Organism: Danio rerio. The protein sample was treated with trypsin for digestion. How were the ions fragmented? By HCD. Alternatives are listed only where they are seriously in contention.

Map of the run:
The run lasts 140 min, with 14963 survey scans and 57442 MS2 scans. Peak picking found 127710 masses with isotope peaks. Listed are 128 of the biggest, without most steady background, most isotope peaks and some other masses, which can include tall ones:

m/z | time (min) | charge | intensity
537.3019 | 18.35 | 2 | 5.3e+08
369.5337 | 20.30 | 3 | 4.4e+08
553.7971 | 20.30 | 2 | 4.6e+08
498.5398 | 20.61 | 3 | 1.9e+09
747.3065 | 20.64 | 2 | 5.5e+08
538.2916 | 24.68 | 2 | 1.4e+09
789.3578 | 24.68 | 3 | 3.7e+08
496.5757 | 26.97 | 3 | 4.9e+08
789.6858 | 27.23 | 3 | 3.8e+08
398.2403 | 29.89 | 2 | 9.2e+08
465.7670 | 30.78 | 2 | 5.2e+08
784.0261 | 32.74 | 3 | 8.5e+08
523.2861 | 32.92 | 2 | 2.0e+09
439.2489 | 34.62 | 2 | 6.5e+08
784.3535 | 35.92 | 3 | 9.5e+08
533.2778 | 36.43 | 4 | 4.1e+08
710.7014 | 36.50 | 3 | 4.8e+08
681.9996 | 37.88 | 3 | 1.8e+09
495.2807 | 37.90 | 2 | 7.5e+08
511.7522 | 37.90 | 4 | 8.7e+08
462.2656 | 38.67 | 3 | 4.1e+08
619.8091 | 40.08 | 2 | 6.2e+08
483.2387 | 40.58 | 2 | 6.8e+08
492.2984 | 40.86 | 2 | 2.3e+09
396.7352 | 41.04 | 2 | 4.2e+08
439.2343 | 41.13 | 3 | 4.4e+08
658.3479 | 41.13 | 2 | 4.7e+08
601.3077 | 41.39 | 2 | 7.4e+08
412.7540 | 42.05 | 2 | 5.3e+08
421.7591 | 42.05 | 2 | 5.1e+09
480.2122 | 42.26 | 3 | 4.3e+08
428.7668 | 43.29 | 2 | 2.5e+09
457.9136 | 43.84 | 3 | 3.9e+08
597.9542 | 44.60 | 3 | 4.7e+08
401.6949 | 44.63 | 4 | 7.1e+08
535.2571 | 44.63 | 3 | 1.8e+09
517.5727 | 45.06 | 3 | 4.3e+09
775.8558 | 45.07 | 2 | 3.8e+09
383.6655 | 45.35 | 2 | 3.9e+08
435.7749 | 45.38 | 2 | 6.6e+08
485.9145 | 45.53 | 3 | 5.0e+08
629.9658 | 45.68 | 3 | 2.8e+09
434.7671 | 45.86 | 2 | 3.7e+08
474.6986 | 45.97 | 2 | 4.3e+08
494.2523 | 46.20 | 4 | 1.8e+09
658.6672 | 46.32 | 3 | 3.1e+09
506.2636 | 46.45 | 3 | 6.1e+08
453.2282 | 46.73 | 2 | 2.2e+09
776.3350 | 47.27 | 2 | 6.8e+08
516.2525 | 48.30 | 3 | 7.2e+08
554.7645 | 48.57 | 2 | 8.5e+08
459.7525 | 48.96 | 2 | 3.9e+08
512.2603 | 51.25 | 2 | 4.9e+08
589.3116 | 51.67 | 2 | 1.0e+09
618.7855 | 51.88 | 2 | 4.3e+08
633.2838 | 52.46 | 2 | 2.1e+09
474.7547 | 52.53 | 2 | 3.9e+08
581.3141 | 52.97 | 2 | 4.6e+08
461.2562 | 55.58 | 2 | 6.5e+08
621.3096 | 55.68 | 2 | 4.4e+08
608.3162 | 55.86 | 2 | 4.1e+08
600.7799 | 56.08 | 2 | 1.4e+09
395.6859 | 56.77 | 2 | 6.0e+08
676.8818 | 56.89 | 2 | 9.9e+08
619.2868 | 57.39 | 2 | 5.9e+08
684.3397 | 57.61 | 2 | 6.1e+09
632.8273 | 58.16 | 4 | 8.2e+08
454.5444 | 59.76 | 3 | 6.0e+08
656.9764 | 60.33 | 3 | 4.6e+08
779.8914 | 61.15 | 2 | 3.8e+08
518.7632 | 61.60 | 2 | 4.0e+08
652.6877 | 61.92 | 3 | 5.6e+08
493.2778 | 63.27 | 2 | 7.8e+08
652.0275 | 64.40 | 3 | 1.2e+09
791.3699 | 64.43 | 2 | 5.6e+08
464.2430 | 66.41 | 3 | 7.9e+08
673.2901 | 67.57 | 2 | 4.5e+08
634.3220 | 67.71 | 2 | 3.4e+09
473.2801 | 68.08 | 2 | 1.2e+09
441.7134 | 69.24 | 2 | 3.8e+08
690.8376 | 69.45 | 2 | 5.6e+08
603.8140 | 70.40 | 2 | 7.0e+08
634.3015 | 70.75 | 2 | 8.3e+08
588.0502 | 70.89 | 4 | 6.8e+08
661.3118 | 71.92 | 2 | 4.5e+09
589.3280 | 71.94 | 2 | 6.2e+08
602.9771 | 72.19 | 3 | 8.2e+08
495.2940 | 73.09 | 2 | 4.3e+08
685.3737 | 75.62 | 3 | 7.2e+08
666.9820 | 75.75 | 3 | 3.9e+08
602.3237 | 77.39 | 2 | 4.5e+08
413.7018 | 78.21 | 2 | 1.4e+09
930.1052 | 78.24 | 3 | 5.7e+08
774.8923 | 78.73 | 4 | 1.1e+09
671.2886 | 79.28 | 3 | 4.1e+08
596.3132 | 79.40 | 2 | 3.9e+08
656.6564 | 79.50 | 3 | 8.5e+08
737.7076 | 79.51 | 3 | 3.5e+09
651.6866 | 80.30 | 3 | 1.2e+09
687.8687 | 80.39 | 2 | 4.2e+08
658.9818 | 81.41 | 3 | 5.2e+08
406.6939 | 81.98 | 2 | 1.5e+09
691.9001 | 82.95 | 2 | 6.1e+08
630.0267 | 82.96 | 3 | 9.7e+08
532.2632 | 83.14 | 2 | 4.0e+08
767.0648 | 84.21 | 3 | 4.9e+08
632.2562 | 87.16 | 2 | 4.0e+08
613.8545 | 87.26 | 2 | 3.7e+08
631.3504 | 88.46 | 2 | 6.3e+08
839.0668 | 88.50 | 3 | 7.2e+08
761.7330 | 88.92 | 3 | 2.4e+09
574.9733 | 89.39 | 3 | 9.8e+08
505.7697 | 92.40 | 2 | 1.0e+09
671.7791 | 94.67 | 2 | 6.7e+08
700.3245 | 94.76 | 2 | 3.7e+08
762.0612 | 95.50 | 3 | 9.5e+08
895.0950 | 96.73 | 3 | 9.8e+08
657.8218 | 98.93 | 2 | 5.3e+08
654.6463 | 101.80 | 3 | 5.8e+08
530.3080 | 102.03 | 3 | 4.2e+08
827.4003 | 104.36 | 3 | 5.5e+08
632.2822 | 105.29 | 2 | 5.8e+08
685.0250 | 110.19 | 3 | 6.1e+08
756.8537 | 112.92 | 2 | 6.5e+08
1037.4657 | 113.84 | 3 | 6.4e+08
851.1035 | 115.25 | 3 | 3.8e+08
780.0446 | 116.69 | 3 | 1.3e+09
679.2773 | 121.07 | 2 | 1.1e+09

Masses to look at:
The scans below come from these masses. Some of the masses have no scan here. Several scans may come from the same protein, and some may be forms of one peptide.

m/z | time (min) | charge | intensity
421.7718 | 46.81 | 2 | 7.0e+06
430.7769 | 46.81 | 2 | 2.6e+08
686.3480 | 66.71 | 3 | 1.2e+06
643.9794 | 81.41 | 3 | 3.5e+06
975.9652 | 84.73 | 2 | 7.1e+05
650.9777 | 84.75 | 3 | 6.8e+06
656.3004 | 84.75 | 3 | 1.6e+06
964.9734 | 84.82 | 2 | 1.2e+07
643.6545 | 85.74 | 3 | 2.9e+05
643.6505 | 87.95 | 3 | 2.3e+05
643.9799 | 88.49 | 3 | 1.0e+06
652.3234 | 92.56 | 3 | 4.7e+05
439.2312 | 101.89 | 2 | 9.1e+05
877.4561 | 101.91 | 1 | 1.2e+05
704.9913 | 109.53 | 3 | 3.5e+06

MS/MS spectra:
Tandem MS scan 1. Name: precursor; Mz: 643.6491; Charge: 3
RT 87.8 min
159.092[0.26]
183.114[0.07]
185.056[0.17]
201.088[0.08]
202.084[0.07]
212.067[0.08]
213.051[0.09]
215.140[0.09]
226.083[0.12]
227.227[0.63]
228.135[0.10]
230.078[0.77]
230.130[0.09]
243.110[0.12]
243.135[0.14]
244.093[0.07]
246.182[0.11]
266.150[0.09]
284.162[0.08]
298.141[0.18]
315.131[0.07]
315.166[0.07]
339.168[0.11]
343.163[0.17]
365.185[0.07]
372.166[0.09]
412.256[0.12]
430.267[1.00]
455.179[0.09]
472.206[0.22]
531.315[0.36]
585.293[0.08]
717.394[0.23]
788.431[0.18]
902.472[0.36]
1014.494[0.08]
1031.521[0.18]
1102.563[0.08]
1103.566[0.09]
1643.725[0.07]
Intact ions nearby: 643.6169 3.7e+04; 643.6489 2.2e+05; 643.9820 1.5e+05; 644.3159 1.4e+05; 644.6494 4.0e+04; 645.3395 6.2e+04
Match: DNIELNQAENAWTPSVK
Probability: 99%
From: Eukaryotic translation initiation factor 4 gamma 1a isoform X1 (eif4g1a, A0A8M3B020)
Fragment ions: y2 (246.182), y4 (430.267), y5 (531.315), y6 (717.394), y7 (788.431), y8 (902.472), y9 (1031.521), y10 (1102.563), b2 (230.078), b3 (343.163), b4 (472.206), b5 (585.293), y4-H2O (412.256), y9-NH3 (1014.494), b2-H2O (212.067), b2-NH3 (213.051), b4-NH3 (455.179), a2 (202.084), a3 (315.166), internal AE (201.088), internal IE-CO (215.140), internal EN-H2O (226.083), internal NI (228.135), internal NQ (243.110), internal IE (243.135), internal EN (244.093), internal PSV-H2O (266.150), internal PSV (284.162), internal AEN (315.131), internal NAW (372.166), W immonium (159.092), y10 iso1 (1103.566)

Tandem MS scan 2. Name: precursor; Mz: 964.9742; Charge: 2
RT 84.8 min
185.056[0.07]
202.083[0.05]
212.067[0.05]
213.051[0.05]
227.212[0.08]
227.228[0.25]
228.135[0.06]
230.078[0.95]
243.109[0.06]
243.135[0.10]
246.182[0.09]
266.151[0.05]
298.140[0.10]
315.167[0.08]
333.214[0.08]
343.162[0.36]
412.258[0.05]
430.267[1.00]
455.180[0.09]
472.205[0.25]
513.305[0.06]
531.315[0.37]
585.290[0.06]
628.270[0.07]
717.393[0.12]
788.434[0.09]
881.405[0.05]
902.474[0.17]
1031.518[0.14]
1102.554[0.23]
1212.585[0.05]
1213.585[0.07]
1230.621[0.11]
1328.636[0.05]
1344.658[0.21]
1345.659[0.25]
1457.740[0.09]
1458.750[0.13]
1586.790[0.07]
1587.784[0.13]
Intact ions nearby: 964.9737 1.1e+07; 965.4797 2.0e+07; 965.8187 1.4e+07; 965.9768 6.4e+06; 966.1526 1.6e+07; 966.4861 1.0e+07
The same neutral mass as scan 1, in a different charge state, but 3 min earlier. Recurring here: scan 1's y2, y4, y5, y6, y7, y8, y9 and y10.
Match: DNIELNQAENAWTPSVK
Probability: 99%
From: Eukaryotic translation initiation factor 4 gamma 1a isoform X1 (eif4g1a, A0A8M3B020)
Fragment ions: y2 (246.182), y3 (333.214), y4 (430.267), y5 (531.315), y6 (717.393), y7 (788.434), y8 (902.474), y9 (1031.518), y10 (1102.554), y11 (1230.621), y12 (1344.658), y13 (1457.740), y14 (1586.790), b2 (230.078), b3 (343.162), b4 (472.205), b5 (585.290), y4-H2O (412.258), y5-H2O (513.305), y11-NH3 (1213.585), b2-H2O (212.067), b2-NH3 (213.051), b4-NH3 (455.180), b8-NH3 (881.405), a2 (202.083), a3 (315.167), internal NI (228.135), internal NQ (243.109), internal IE (243.135), y12 iso1 (1345.659), y13 iso1 (1458.750)

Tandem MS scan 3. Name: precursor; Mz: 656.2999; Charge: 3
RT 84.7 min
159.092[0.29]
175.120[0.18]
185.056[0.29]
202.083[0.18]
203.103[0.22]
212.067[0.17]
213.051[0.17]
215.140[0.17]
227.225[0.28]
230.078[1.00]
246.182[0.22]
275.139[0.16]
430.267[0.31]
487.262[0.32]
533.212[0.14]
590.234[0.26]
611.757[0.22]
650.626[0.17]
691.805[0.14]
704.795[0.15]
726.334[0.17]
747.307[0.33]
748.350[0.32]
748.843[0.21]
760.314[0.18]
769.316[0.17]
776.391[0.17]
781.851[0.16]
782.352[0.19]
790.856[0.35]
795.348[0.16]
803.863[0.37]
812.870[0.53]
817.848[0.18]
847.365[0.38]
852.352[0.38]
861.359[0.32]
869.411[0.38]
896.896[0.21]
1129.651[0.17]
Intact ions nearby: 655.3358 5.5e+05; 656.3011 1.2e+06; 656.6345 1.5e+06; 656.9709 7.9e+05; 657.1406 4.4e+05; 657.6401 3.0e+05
Match: DNIELNQAENAWTPSVK plus a calcium ion in place of two protons (+37.947 Da), site not determined
Probability: 40%
From: Eukaryotic translation initiation factor 4 gamma 1a isoform X1 (eif4g1a, A0A8M3B020), if the peptide is right
Fragment ions: y2 (246.182), y4 (430.267), y12^2 (691.805), y13^2 (748.350), y14^2 (812.870), y15^2 (869.411), b2 (230.078), y14-H2O^2 (803.863), b2-H2O (212.067), b2-NH3 (213.051), a2 (202.083), precursor-NH3^3 (650.626), W immonium (159.092)

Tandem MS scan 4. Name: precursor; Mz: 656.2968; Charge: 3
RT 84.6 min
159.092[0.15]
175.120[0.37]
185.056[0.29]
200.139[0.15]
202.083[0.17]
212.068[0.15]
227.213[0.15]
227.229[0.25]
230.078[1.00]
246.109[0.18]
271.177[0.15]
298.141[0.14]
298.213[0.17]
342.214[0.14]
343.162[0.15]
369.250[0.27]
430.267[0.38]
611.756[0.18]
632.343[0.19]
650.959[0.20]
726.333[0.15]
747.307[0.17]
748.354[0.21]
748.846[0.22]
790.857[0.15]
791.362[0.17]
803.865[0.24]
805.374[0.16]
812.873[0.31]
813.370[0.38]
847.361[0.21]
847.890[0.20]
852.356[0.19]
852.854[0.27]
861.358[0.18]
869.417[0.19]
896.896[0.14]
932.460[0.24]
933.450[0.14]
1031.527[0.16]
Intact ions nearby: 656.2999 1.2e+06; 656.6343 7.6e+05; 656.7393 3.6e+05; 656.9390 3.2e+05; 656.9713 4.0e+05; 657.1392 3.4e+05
Match: unidentified

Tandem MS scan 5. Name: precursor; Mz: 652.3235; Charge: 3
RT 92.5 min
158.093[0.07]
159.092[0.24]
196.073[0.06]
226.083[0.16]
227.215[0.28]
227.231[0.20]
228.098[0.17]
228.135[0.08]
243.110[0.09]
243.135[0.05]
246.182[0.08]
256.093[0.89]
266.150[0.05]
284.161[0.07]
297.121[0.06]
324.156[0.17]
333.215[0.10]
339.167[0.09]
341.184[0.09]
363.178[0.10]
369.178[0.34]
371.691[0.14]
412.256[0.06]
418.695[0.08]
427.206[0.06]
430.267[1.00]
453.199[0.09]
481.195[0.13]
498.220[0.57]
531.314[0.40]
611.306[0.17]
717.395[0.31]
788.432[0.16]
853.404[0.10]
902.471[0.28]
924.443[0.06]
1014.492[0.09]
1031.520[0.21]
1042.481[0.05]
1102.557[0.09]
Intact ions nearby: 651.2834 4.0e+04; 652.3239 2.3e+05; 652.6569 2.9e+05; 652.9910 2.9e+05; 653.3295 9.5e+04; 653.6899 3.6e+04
Relative to scan 2, the neutral mass is about 26.01 Da heavier. Shared peaks include scan 2's y3, y4, y5, y6, y7, y8, y9 and y10. Moved by the same mass: scan 2's b2 to 256.093, b3 to 369.178, b4 to 498.220, b5 to 611.306.
Match: (+26)-DNIELNQAENAWTPSVK
Probability: 90%
From: Eukaryotic translation initiation factor 4 gamma 1a isoform X1 (eif4g1a, A0A8M3B020)
Fragment ions: y2 (246.182), y3 (333.215), y4 (430.267), y5 (531.314), y6 (717.395), y7 (788.432), y8 (902.471), y9 (1031.520), y10 (1102.557), b2 (256.093), b3 (369.178), b4 (498.220), b5 (611.306), b7 (853.404), b8 (924.443), y4-H2O (412.256), y9-NH3 (1014.492), b4-NH3 (481.195), a2 (228.098), a3 (341.184), internal NI (228.135), internal NQ (243.110), internal IE (243.135), internal PSV-H2O (266.150), internal PSV (284.161), W immonium (159.092)

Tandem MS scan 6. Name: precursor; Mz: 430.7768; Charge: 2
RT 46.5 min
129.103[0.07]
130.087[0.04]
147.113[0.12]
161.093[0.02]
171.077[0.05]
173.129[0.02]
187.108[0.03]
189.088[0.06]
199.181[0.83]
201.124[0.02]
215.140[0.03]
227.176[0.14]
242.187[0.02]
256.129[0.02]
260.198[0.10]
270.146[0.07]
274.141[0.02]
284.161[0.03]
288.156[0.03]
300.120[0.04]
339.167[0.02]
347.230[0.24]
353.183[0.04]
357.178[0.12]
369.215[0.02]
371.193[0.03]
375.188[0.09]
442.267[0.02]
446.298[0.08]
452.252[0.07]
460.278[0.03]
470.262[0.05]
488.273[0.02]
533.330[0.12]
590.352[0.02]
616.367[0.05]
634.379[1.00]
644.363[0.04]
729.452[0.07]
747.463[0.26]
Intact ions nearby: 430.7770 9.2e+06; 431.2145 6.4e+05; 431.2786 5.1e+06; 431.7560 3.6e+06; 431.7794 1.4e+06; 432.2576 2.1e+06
Match: IITSVSLK
Probability: 99%
From: Eukaryotic translation initiation factor 4 gamma 1a isoform X1 (eif4g1a, A0A8M3B020)
Fragment ions: y1 (147.113), y2 (260.198), y3 (347.230), y4 (446.298), y5 (533.330), y6 (634.379), y7 (747.463), b2 (227.176), y1-H2O (129.103), y1-NH3 (130.087), y2-H2O (242.187), y4-NH3^2 (215.140), y6-H2O (616.367), y7-H2O (729.452), a2 (199.181), internal TS-CO (161.093), internal TS-H2O (171.077), internal SL-CO (173.129), internal SV (187.108), internal TS (189.088), internal SL (201.124), internal SVS-H2O (256.129), internal TSV-H2O (270.146), internal SVS (274.141), internal TSV (288.156), internal TSVS (375.188)

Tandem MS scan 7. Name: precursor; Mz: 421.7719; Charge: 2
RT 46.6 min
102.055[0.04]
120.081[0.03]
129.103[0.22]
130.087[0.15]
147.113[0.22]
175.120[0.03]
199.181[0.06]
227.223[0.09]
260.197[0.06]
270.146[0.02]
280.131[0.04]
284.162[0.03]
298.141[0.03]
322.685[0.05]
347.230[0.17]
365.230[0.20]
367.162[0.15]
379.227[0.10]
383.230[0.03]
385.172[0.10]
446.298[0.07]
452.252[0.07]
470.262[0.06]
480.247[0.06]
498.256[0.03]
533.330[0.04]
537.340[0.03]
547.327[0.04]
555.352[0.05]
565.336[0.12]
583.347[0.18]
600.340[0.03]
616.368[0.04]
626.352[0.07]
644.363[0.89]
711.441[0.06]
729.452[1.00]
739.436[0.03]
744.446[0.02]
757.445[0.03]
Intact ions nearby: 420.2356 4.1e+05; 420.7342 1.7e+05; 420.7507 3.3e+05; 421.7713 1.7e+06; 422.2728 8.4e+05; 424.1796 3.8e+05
Against scan 6, this peptide measures about 18.01 Da lighter. Recurring here: that scan's y1, y2, y3, y4 and y5. Shifted by that mass: scan 6's y6 to 616.368, y7 to 729.452.
Match: IIT(-h2o)SVSLK
Probability: 85%
From: Eukaryotic translation initiation factor 4 gamma 1a isoform X1 (eif4g1a, A0A8M3B020)
Fragment ions: y1 (147.113), y2 (260.197), y3 (347.230), y4 (446.298), y5 (533.330), y6 (616.368), y7 (729.452), y7^2 (365.230), b6 (583.347), y1-H2O (129.103), y1-NH3 (130.087), y7-H2O (711.441), b6-H2O (565.336), a2 (199.181), a6 (555.352), internal T(-h2o)SV (270.146), internal IT(-h2o)S (284.162), internal IT(-h2o)SV (383.230)

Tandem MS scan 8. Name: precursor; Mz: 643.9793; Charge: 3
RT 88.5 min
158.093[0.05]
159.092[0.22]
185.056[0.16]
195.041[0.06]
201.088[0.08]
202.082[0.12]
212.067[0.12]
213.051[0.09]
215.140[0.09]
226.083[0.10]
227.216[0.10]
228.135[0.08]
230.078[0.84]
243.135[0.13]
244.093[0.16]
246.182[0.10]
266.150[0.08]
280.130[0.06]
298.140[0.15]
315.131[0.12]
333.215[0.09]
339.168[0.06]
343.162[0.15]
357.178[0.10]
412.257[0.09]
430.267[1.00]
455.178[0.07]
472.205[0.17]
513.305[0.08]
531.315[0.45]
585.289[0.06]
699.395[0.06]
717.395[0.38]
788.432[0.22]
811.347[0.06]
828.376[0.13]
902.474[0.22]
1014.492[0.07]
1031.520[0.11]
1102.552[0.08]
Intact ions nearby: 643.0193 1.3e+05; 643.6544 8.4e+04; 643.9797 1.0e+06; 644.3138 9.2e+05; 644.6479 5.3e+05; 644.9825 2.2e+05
Compared with scan 2, this peptide measures about 0.98 Da heavier. Recurring here: that scan's y3, y4, y5, y6, y7, y8, y9 and y10.
Match: DNIELN(deam)QAENAWTPSVK
Probability: 55%
Other contenders: DNIELNQ(deam)AENAWTPSVK (prob. 45%)
These differ only in where the modification sits.
From: Eukaryotic translation initiation factor 4 gamma 1a isoform X1 (eif4g1a, A0A8M3B020)
Fragment ions (first sequence): y2 (246.182), y3 (333.215), y4 (430.267), y5 (531.315), y6 (717.395), y7 (788.432), y8 (902.474), y9 (1031.520), y10 (1102.552), b2 (230.078), b3 (343.162), b4 (472.205), b5 (585.289), b7 (828.376), y4-H2O (412.257), y5-H2O (513.305), y9-NH3 (1014.492), b2-H2O (212.067), b2-NH3 (213.051), b4-NH3 (455.178), b7-NH3 (811.347), a2 (202.082), internal AE (201.088), internal IE-CO (215.140), internal NI (228.135), internal IE (243.135), internal N(deam)Q (244.093), internal N(deam)QA (315.131), internal NIE-H2O (339.168), internal NIE (357.178), W immonium (159.092)

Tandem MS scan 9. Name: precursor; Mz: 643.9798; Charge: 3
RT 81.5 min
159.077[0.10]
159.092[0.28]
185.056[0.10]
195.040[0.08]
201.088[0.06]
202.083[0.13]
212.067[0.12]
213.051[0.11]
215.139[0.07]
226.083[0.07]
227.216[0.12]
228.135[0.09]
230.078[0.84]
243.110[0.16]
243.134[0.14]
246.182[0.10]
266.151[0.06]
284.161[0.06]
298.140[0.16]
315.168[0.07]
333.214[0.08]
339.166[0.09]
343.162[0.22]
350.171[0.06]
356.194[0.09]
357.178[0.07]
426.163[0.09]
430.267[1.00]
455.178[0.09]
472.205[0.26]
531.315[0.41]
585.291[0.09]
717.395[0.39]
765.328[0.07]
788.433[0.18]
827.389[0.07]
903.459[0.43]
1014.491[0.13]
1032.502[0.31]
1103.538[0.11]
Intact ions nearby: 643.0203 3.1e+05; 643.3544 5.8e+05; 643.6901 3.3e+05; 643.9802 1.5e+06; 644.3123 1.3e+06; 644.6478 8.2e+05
Relative to scan 2, this peptide measures about 0.98 Da heavier. Recurring here: scan 2's b4, b5, y2, y3, y4, y5, y6 and y7. Shifted by that mass: scan 2's y8 to 903.459, y9 to 1032.502, y10 to 1103.538.
Match: DNIELNQAEN(deam)AWTPSVK
Probability: 99%
From: Eukaryotic translation initiation factor 4 gamma 1a isoform X1 (eif4g1a, A0A8M3B020)
Fragment ions: y2 (246.182), y3 (333.214), y4 (430.267), y5 (531.315), y6 (717.395), y7 (788.433), y8 (903.459), y9 (1032.502), y10 (1103.538), b2 (230.078), b3 (343.162), b4 (472.205), b5 (585.291), b7 (827.389), y9-H2O (1014.491), b2-H2O (212.067), b2-NH3 (213.051), b4-NH3 (455.178), a2 (202.083), a3 (315.168), internal AE (201.088), internal IE-CO (215.139), internal NI (228.135), internal NQ (243.110), internal IE (243.134), internal PSV-H2O (266.151), internal PSV (284.161), internal NIE-H2O (339.166), internal LNQ (356.194), internal NIE (357.178), W immonium (159.092)

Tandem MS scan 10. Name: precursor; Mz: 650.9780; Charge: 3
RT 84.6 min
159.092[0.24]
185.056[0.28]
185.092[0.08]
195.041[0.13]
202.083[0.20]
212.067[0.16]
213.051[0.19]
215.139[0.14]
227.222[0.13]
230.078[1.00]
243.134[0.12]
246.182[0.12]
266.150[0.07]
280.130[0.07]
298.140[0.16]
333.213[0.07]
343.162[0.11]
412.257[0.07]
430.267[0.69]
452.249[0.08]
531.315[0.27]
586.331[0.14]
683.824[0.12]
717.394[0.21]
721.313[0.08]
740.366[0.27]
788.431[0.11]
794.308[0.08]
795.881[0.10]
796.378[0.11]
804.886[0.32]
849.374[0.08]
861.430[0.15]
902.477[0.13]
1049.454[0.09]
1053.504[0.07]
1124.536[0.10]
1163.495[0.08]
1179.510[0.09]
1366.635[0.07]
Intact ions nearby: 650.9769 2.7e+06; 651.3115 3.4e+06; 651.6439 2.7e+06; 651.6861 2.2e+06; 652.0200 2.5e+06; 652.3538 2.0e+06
Compared with scan 2, this peptide measures about 21.98 Da heavier. Recurring here: scan 2's b3, y2, y3, y4, y5, y6, y7 and y8. Shifted by that mass: that scan's y9 to 1053.504, y10 to 1124.536, y12 to 1366.635.
Match: DNIELNQAENAWTPSVK with a sodium ion in place of a proton (+21.982 Da) (unlocalised)
Probability: 90%
From: Eukaryotic translation initiation factor 4 gamma 1a isoform X1 (eif4g1a, A0A8M3B020)
Fragment ions: y2 (246.182), y3 (333.213), y4 (430.267), y5 (531.315), y6 (717.394), y7 (788.431), y8 (902.477), y9 (1053.504), y10 (1124.536), y12 (1366.635), y12^2 (683.824), y13^2 (740.366), y14^2 (804.886), y15^2 (861.430), b2 (230.078), b3 (343.162), b9 (1049.454), b10 (1163.495), y4-H2O (412.257), y14-H2O^2 (795.881), y14-NH3^2 (796.378), b2-H2O (212.067), b2-NH3 (213.051), a2 (202.083), internal PS (185.092), internal IE-CO (215.139), internal IE (243.134), W immonium (159.092)

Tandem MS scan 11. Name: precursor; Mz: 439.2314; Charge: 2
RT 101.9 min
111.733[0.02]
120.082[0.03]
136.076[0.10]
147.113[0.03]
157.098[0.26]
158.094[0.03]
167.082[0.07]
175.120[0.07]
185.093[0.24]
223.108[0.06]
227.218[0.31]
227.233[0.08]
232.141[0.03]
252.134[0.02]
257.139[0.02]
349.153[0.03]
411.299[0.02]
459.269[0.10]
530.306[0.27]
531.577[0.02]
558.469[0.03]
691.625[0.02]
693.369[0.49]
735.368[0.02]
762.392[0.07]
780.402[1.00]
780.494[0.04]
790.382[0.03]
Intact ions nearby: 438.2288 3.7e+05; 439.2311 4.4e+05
Match: PSYANLGR
Probability: 99%
From: Eukaryotic translation initiation factor 4 gamma 1a isoform X1 (eif4g1a, A0A8M3B020)
Fragment ions: y1 (175.120), y2 (232.141), y4 (459.269), y5 (530.306), y6 (693.369), y7 (780.402), b2 (185.093), y1-NH3 (158.094), y7-H2O (762.392), b2-H2O (167.082), a2 (157.098), internal YAN (349.153), Y immonium (136.076)

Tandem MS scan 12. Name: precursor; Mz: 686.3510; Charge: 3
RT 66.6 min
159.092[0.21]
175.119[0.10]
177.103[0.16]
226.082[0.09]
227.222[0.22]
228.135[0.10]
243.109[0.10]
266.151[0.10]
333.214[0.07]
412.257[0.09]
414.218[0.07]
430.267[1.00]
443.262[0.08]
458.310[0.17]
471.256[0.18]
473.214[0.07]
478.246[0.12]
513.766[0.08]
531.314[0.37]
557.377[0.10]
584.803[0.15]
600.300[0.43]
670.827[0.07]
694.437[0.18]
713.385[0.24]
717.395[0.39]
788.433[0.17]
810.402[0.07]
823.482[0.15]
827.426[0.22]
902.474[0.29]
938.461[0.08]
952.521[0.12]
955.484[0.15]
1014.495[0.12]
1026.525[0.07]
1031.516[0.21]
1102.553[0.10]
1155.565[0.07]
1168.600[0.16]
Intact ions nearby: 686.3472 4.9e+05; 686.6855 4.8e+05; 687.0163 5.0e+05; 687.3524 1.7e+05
Against scan 2, this peptide measures about 128.10 Da heavier. The peaks in common include scan 2's y3, y4, y5, y6, y7, y8, y9 and y10. Moved by the same mass: that scan's b3 to 471.256 (b4 here), b4 to 600.300 (b5 here), b5 to 713.385 (b6 here).
Match: KDNIELNQAENAWTPSVK
Probability: 99%
From: Eukaryotic translation initiation factor 4 gamma 1a isoform X1 (eif4g1a, A0A8M3B020)
Fragment ions: y3 (333.214), y4 (430.267), y5 (531.314), y6 (717.395), y7 (788.433), y8 (902.474), y9 (1031.516), y10 (1102.553), b4 (471.256), b5 (600.300), b6 (713.385), b7 (827.426), b7^2 (414.218), b8 (955.484), b8^2 (478.246), b9 (1026.525), b9^2 (513.766), b10 (1155.565), b12^2 (670.827), y4-H2O (412.257), y9-NH3 (1014.495), b7-NH3 (810.402), b8-NH3 (938.461), a4 (443.262), internal NI (228.135), internal NQ (243.109), internal NAWT (473.214), W immonium (159.092)

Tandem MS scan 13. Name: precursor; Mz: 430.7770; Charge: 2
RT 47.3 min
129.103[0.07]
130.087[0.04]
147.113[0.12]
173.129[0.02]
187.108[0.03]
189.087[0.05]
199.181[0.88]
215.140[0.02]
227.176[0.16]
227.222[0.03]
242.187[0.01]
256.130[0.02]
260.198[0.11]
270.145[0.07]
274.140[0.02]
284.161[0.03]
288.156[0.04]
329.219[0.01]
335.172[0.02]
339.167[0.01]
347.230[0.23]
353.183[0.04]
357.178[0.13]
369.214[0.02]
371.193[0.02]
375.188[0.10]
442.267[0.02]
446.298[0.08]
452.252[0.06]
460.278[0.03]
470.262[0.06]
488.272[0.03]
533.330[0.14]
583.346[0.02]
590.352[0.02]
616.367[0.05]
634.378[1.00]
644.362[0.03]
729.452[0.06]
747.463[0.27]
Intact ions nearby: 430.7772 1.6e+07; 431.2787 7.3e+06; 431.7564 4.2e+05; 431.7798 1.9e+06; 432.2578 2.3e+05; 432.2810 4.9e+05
The same precursor as scan 6. The peaks in common include that scan's b2, y1, y2, y3, y4, y5, y6 and y7.
Match: IITSVSLK
Probability: 99%
From: Eukaryotic translation initiation factor 4 gamma 1a isoform X1 (eif4g1a, A0A8M3B020)
Fragment ions: y1 (147.113), y2 (260.198), y3 (347.230), y4 (446.298), y5 (533.330), y6 (634.378), y7 (747.463), b2 (227.176), y1-H2O (129.103), y1-NH3 (130.087), y2-H2O (242.187), y3-H2O (329.219), y4-NH3^2 (215.140), y6-H2O (616.367), y7-H2O (729.452), b6-H2O (583.346), a2 (199.181), internal SV (187.108), internal TS (189.087), internal SVS-H2O (256.130), internal TSV-H2O (270.145), internal SVS (274.140), internal TSV (288.156), internal TSVS (375.188)

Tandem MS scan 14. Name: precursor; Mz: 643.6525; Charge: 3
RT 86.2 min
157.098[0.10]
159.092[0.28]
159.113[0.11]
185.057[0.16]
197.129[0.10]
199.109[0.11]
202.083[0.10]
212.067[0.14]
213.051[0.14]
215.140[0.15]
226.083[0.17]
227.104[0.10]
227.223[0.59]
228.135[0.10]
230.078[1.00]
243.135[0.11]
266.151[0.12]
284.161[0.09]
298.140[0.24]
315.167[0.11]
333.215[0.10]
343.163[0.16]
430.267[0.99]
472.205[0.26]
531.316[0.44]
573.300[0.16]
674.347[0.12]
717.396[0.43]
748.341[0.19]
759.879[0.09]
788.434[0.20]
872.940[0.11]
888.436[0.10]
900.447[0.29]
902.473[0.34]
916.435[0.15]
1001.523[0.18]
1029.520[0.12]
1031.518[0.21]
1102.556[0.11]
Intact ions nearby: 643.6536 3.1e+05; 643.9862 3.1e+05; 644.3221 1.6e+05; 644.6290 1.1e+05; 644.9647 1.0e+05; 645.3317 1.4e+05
Same neutral mass as scan 2, in a different charge state. Shared peaks include scan 2's y3, y4, y5, y6, y7, y8, y9 and y10.
Match: DNIELNQAENAWTPSVK
Probability: 99%
From: Eukaryotic translation initiation factor 4 gamma 1a isoform X1 (eif4g1a, A0A8M3B020)
Fragment ions: y3 (333.215), y4 (430.267), y5 (531.316), y6 (717.396), y7 (788.434), y8 (902.473), y9 (1031.518), y10 (1102.556), b2 (230.078), b3 (343.163), b4 (472.205), b2-H2O (212.067), b2-NH3 (213.051), a2 (202.083), a3 (315.167), internal TP (199.109), internal IE-CO (215.140), internal NI (228.135), internal IE (243.135), internal PSV-H2O (266.151), internal PSV (284.161), W immonium (159.092)

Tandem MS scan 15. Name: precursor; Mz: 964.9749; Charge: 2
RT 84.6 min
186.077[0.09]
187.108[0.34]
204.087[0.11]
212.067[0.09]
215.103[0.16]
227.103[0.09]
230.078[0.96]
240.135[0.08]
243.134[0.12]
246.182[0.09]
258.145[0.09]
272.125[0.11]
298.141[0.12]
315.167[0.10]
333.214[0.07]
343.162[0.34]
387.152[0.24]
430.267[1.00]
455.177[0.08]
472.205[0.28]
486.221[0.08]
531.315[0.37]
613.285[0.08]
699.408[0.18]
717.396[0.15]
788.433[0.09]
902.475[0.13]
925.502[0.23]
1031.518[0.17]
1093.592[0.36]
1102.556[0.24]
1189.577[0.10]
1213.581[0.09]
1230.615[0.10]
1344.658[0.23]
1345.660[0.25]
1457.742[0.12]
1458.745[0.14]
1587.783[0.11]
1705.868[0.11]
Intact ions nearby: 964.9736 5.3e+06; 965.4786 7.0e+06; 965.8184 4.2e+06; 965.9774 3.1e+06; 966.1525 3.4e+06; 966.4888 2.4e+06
Same neutral mass as scan 14, in a different charge state, but 2 min earlier. Shared peaks include scan 14's y3, y4, y5, y6, y7, y8, y9 and y10.
Match: DNIELNQAENAWTPSVK
Probability: 99%
From: Eukaryotic translation initiation factor 4 gamma 1a isoform X1 (eif4g1a, A0A8M3B020)
Fragment ions: y2 (246.182), y3 (333.214), y4 (430.267), y5 (531.315), y6 (717.396), y7 (788.433), y8 (902.475), y9 (1031.518), y10 (1102.556), y11 (1230.615), y12 (1344.658), y13 (1457.742), b2 (230.078), b3 (343.162), b4 (472.205), y11-NH3 (1213.581), b2-H2O (212.067), b4-NH3 (455.177), a3 (315.167), internal SV (187.108), internal IE (243.134), y12 iso1 (1345.660), y13 iso1 (1458.745)
Likely co-fragmented peptide: DVGDVLDAFKEPEEEKPAPEPEVVQK (3+, m/z 965.49): b2 (215.103), b3 (272.125), b4 (387.152), b5 (486.221), y6 (699.408), y8 (925.502), y10 (1093.592), b11 (1189.577), y15 (1705.868)

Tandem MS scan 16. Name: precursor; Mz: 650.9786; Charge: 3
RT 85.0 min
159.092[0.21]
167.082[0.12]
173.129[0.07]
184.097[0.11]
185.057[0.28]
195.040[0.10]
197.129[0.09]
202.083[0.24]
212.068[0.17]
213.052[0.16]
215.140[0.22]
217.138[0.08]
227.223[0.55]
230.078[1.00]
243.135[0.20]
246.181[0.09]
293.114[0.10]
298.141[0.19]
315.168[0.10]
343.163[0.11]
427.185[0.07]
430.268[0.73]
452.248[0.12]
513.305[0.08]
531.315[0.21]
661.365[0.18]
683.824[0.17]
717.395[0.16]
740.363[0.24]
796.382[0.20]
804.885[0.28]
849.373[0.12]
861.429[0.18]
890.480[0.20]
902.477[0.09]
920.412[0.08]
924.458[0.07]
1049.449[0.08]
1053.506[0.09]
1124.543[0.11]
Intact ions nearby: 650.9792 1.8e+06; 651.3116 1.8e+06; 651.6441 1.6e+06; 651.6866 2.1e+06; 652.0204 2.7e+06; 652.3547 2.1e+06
Same precursor as scan 10 and at about the same time. Shared peaks include that scan's y6, y8, y9, y10, y12^2, y13^2, y14^2 and y15^2.
Match: DNIELNQAENAWTPSVK and a sodium ion in place of a proton (+21.982 Da), position not fixed by the fragments
Probability: 90%
From: Eukaryotic translation initiation factor 4 gamma 1a isoform X1 (eif4g1a, A0A8M3B020)
Fragment ions: y2 (246.181), y4 (430.268), y5 (531.315), y6 (717.395), y8 (902.477), y9 (1053.506), y10 (1124.543), y12^2 (683.824), y13^2 (740.363), y14^2 (804.885), y15^2 (861.429), b2 (230.078), b3 (343.163), b9 (1049.449), y5-H2O (513.305), y14-NH3^2 (796.382), b2-H2O (212.068), b2-NH3 (213.052), a2 (202.083), a3 (315.168), internal IE-CO (215.140), internal IE (243.135), W immonium (159.092)

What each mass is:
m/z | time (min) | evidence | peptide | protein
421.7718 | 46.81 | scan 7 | IIT(-h2o)SVSLK | eif4g1a
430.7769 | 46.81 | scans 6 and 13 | IITSVSLK | eif4g1a
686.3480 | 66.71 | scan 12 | KDNIELNQAENAWTPSVK | eif4g1a
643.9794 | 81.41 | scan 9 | DNIELNQAEN(deam)AWTPSVK | eif4g1a
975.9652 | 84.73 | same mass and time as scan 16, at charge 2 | DNIELNQAENAWTPSVK with a sodium ion in place of a proton (+21.982 Da); the site is not settled | eif4g1a
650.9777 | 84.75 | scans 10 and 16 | DNIELNQAENAWTPSVK with a sodium ion in place of a proton (+21.982 Da); the site is not settled | eif4g1a
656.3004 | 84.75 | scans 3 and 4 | DNIELNQAENAWTPSVK with a calcium ion in place of two protons (+37.947 Da) (unlocalised) (only a guess) | eif4g1a, if the peptide is right
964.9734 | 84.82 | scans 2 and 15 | DNIELNQAENAWTPSVK | eif4g1a
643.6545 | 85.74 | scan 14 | DNIELNQAENAWTPSVK | eif4g1a
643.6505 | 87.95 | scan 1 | DNIELNQAENAWTPSVK | eif4g1a
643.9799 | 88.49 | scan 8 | DNIELN(deam)QAENAWTPSVK (site uncertain) | eif4g1a
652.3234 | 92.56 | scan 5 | (+26)-DNIELNQAENAWTPSVK | eif4g1a
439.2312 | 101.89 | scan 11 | PSYANLGR | eif4g1a
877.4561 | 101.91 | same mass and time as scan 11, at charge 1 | PSYANLGR | eif4g1a
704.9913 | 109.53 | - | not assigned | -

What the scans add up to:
- Scans 1, 2, 5, 6, 7, 8, 9, 10, 11, 12, 13, 14, 15 and 16: 4 peptides of Eukaryotic translation initiation factor 4 gamma 1a isoform X1 (eif4g1a, A0A8M3B020). These scans cover residues 700-707 and 737-761 of its 1640 residues. Scan 3 may belong here too.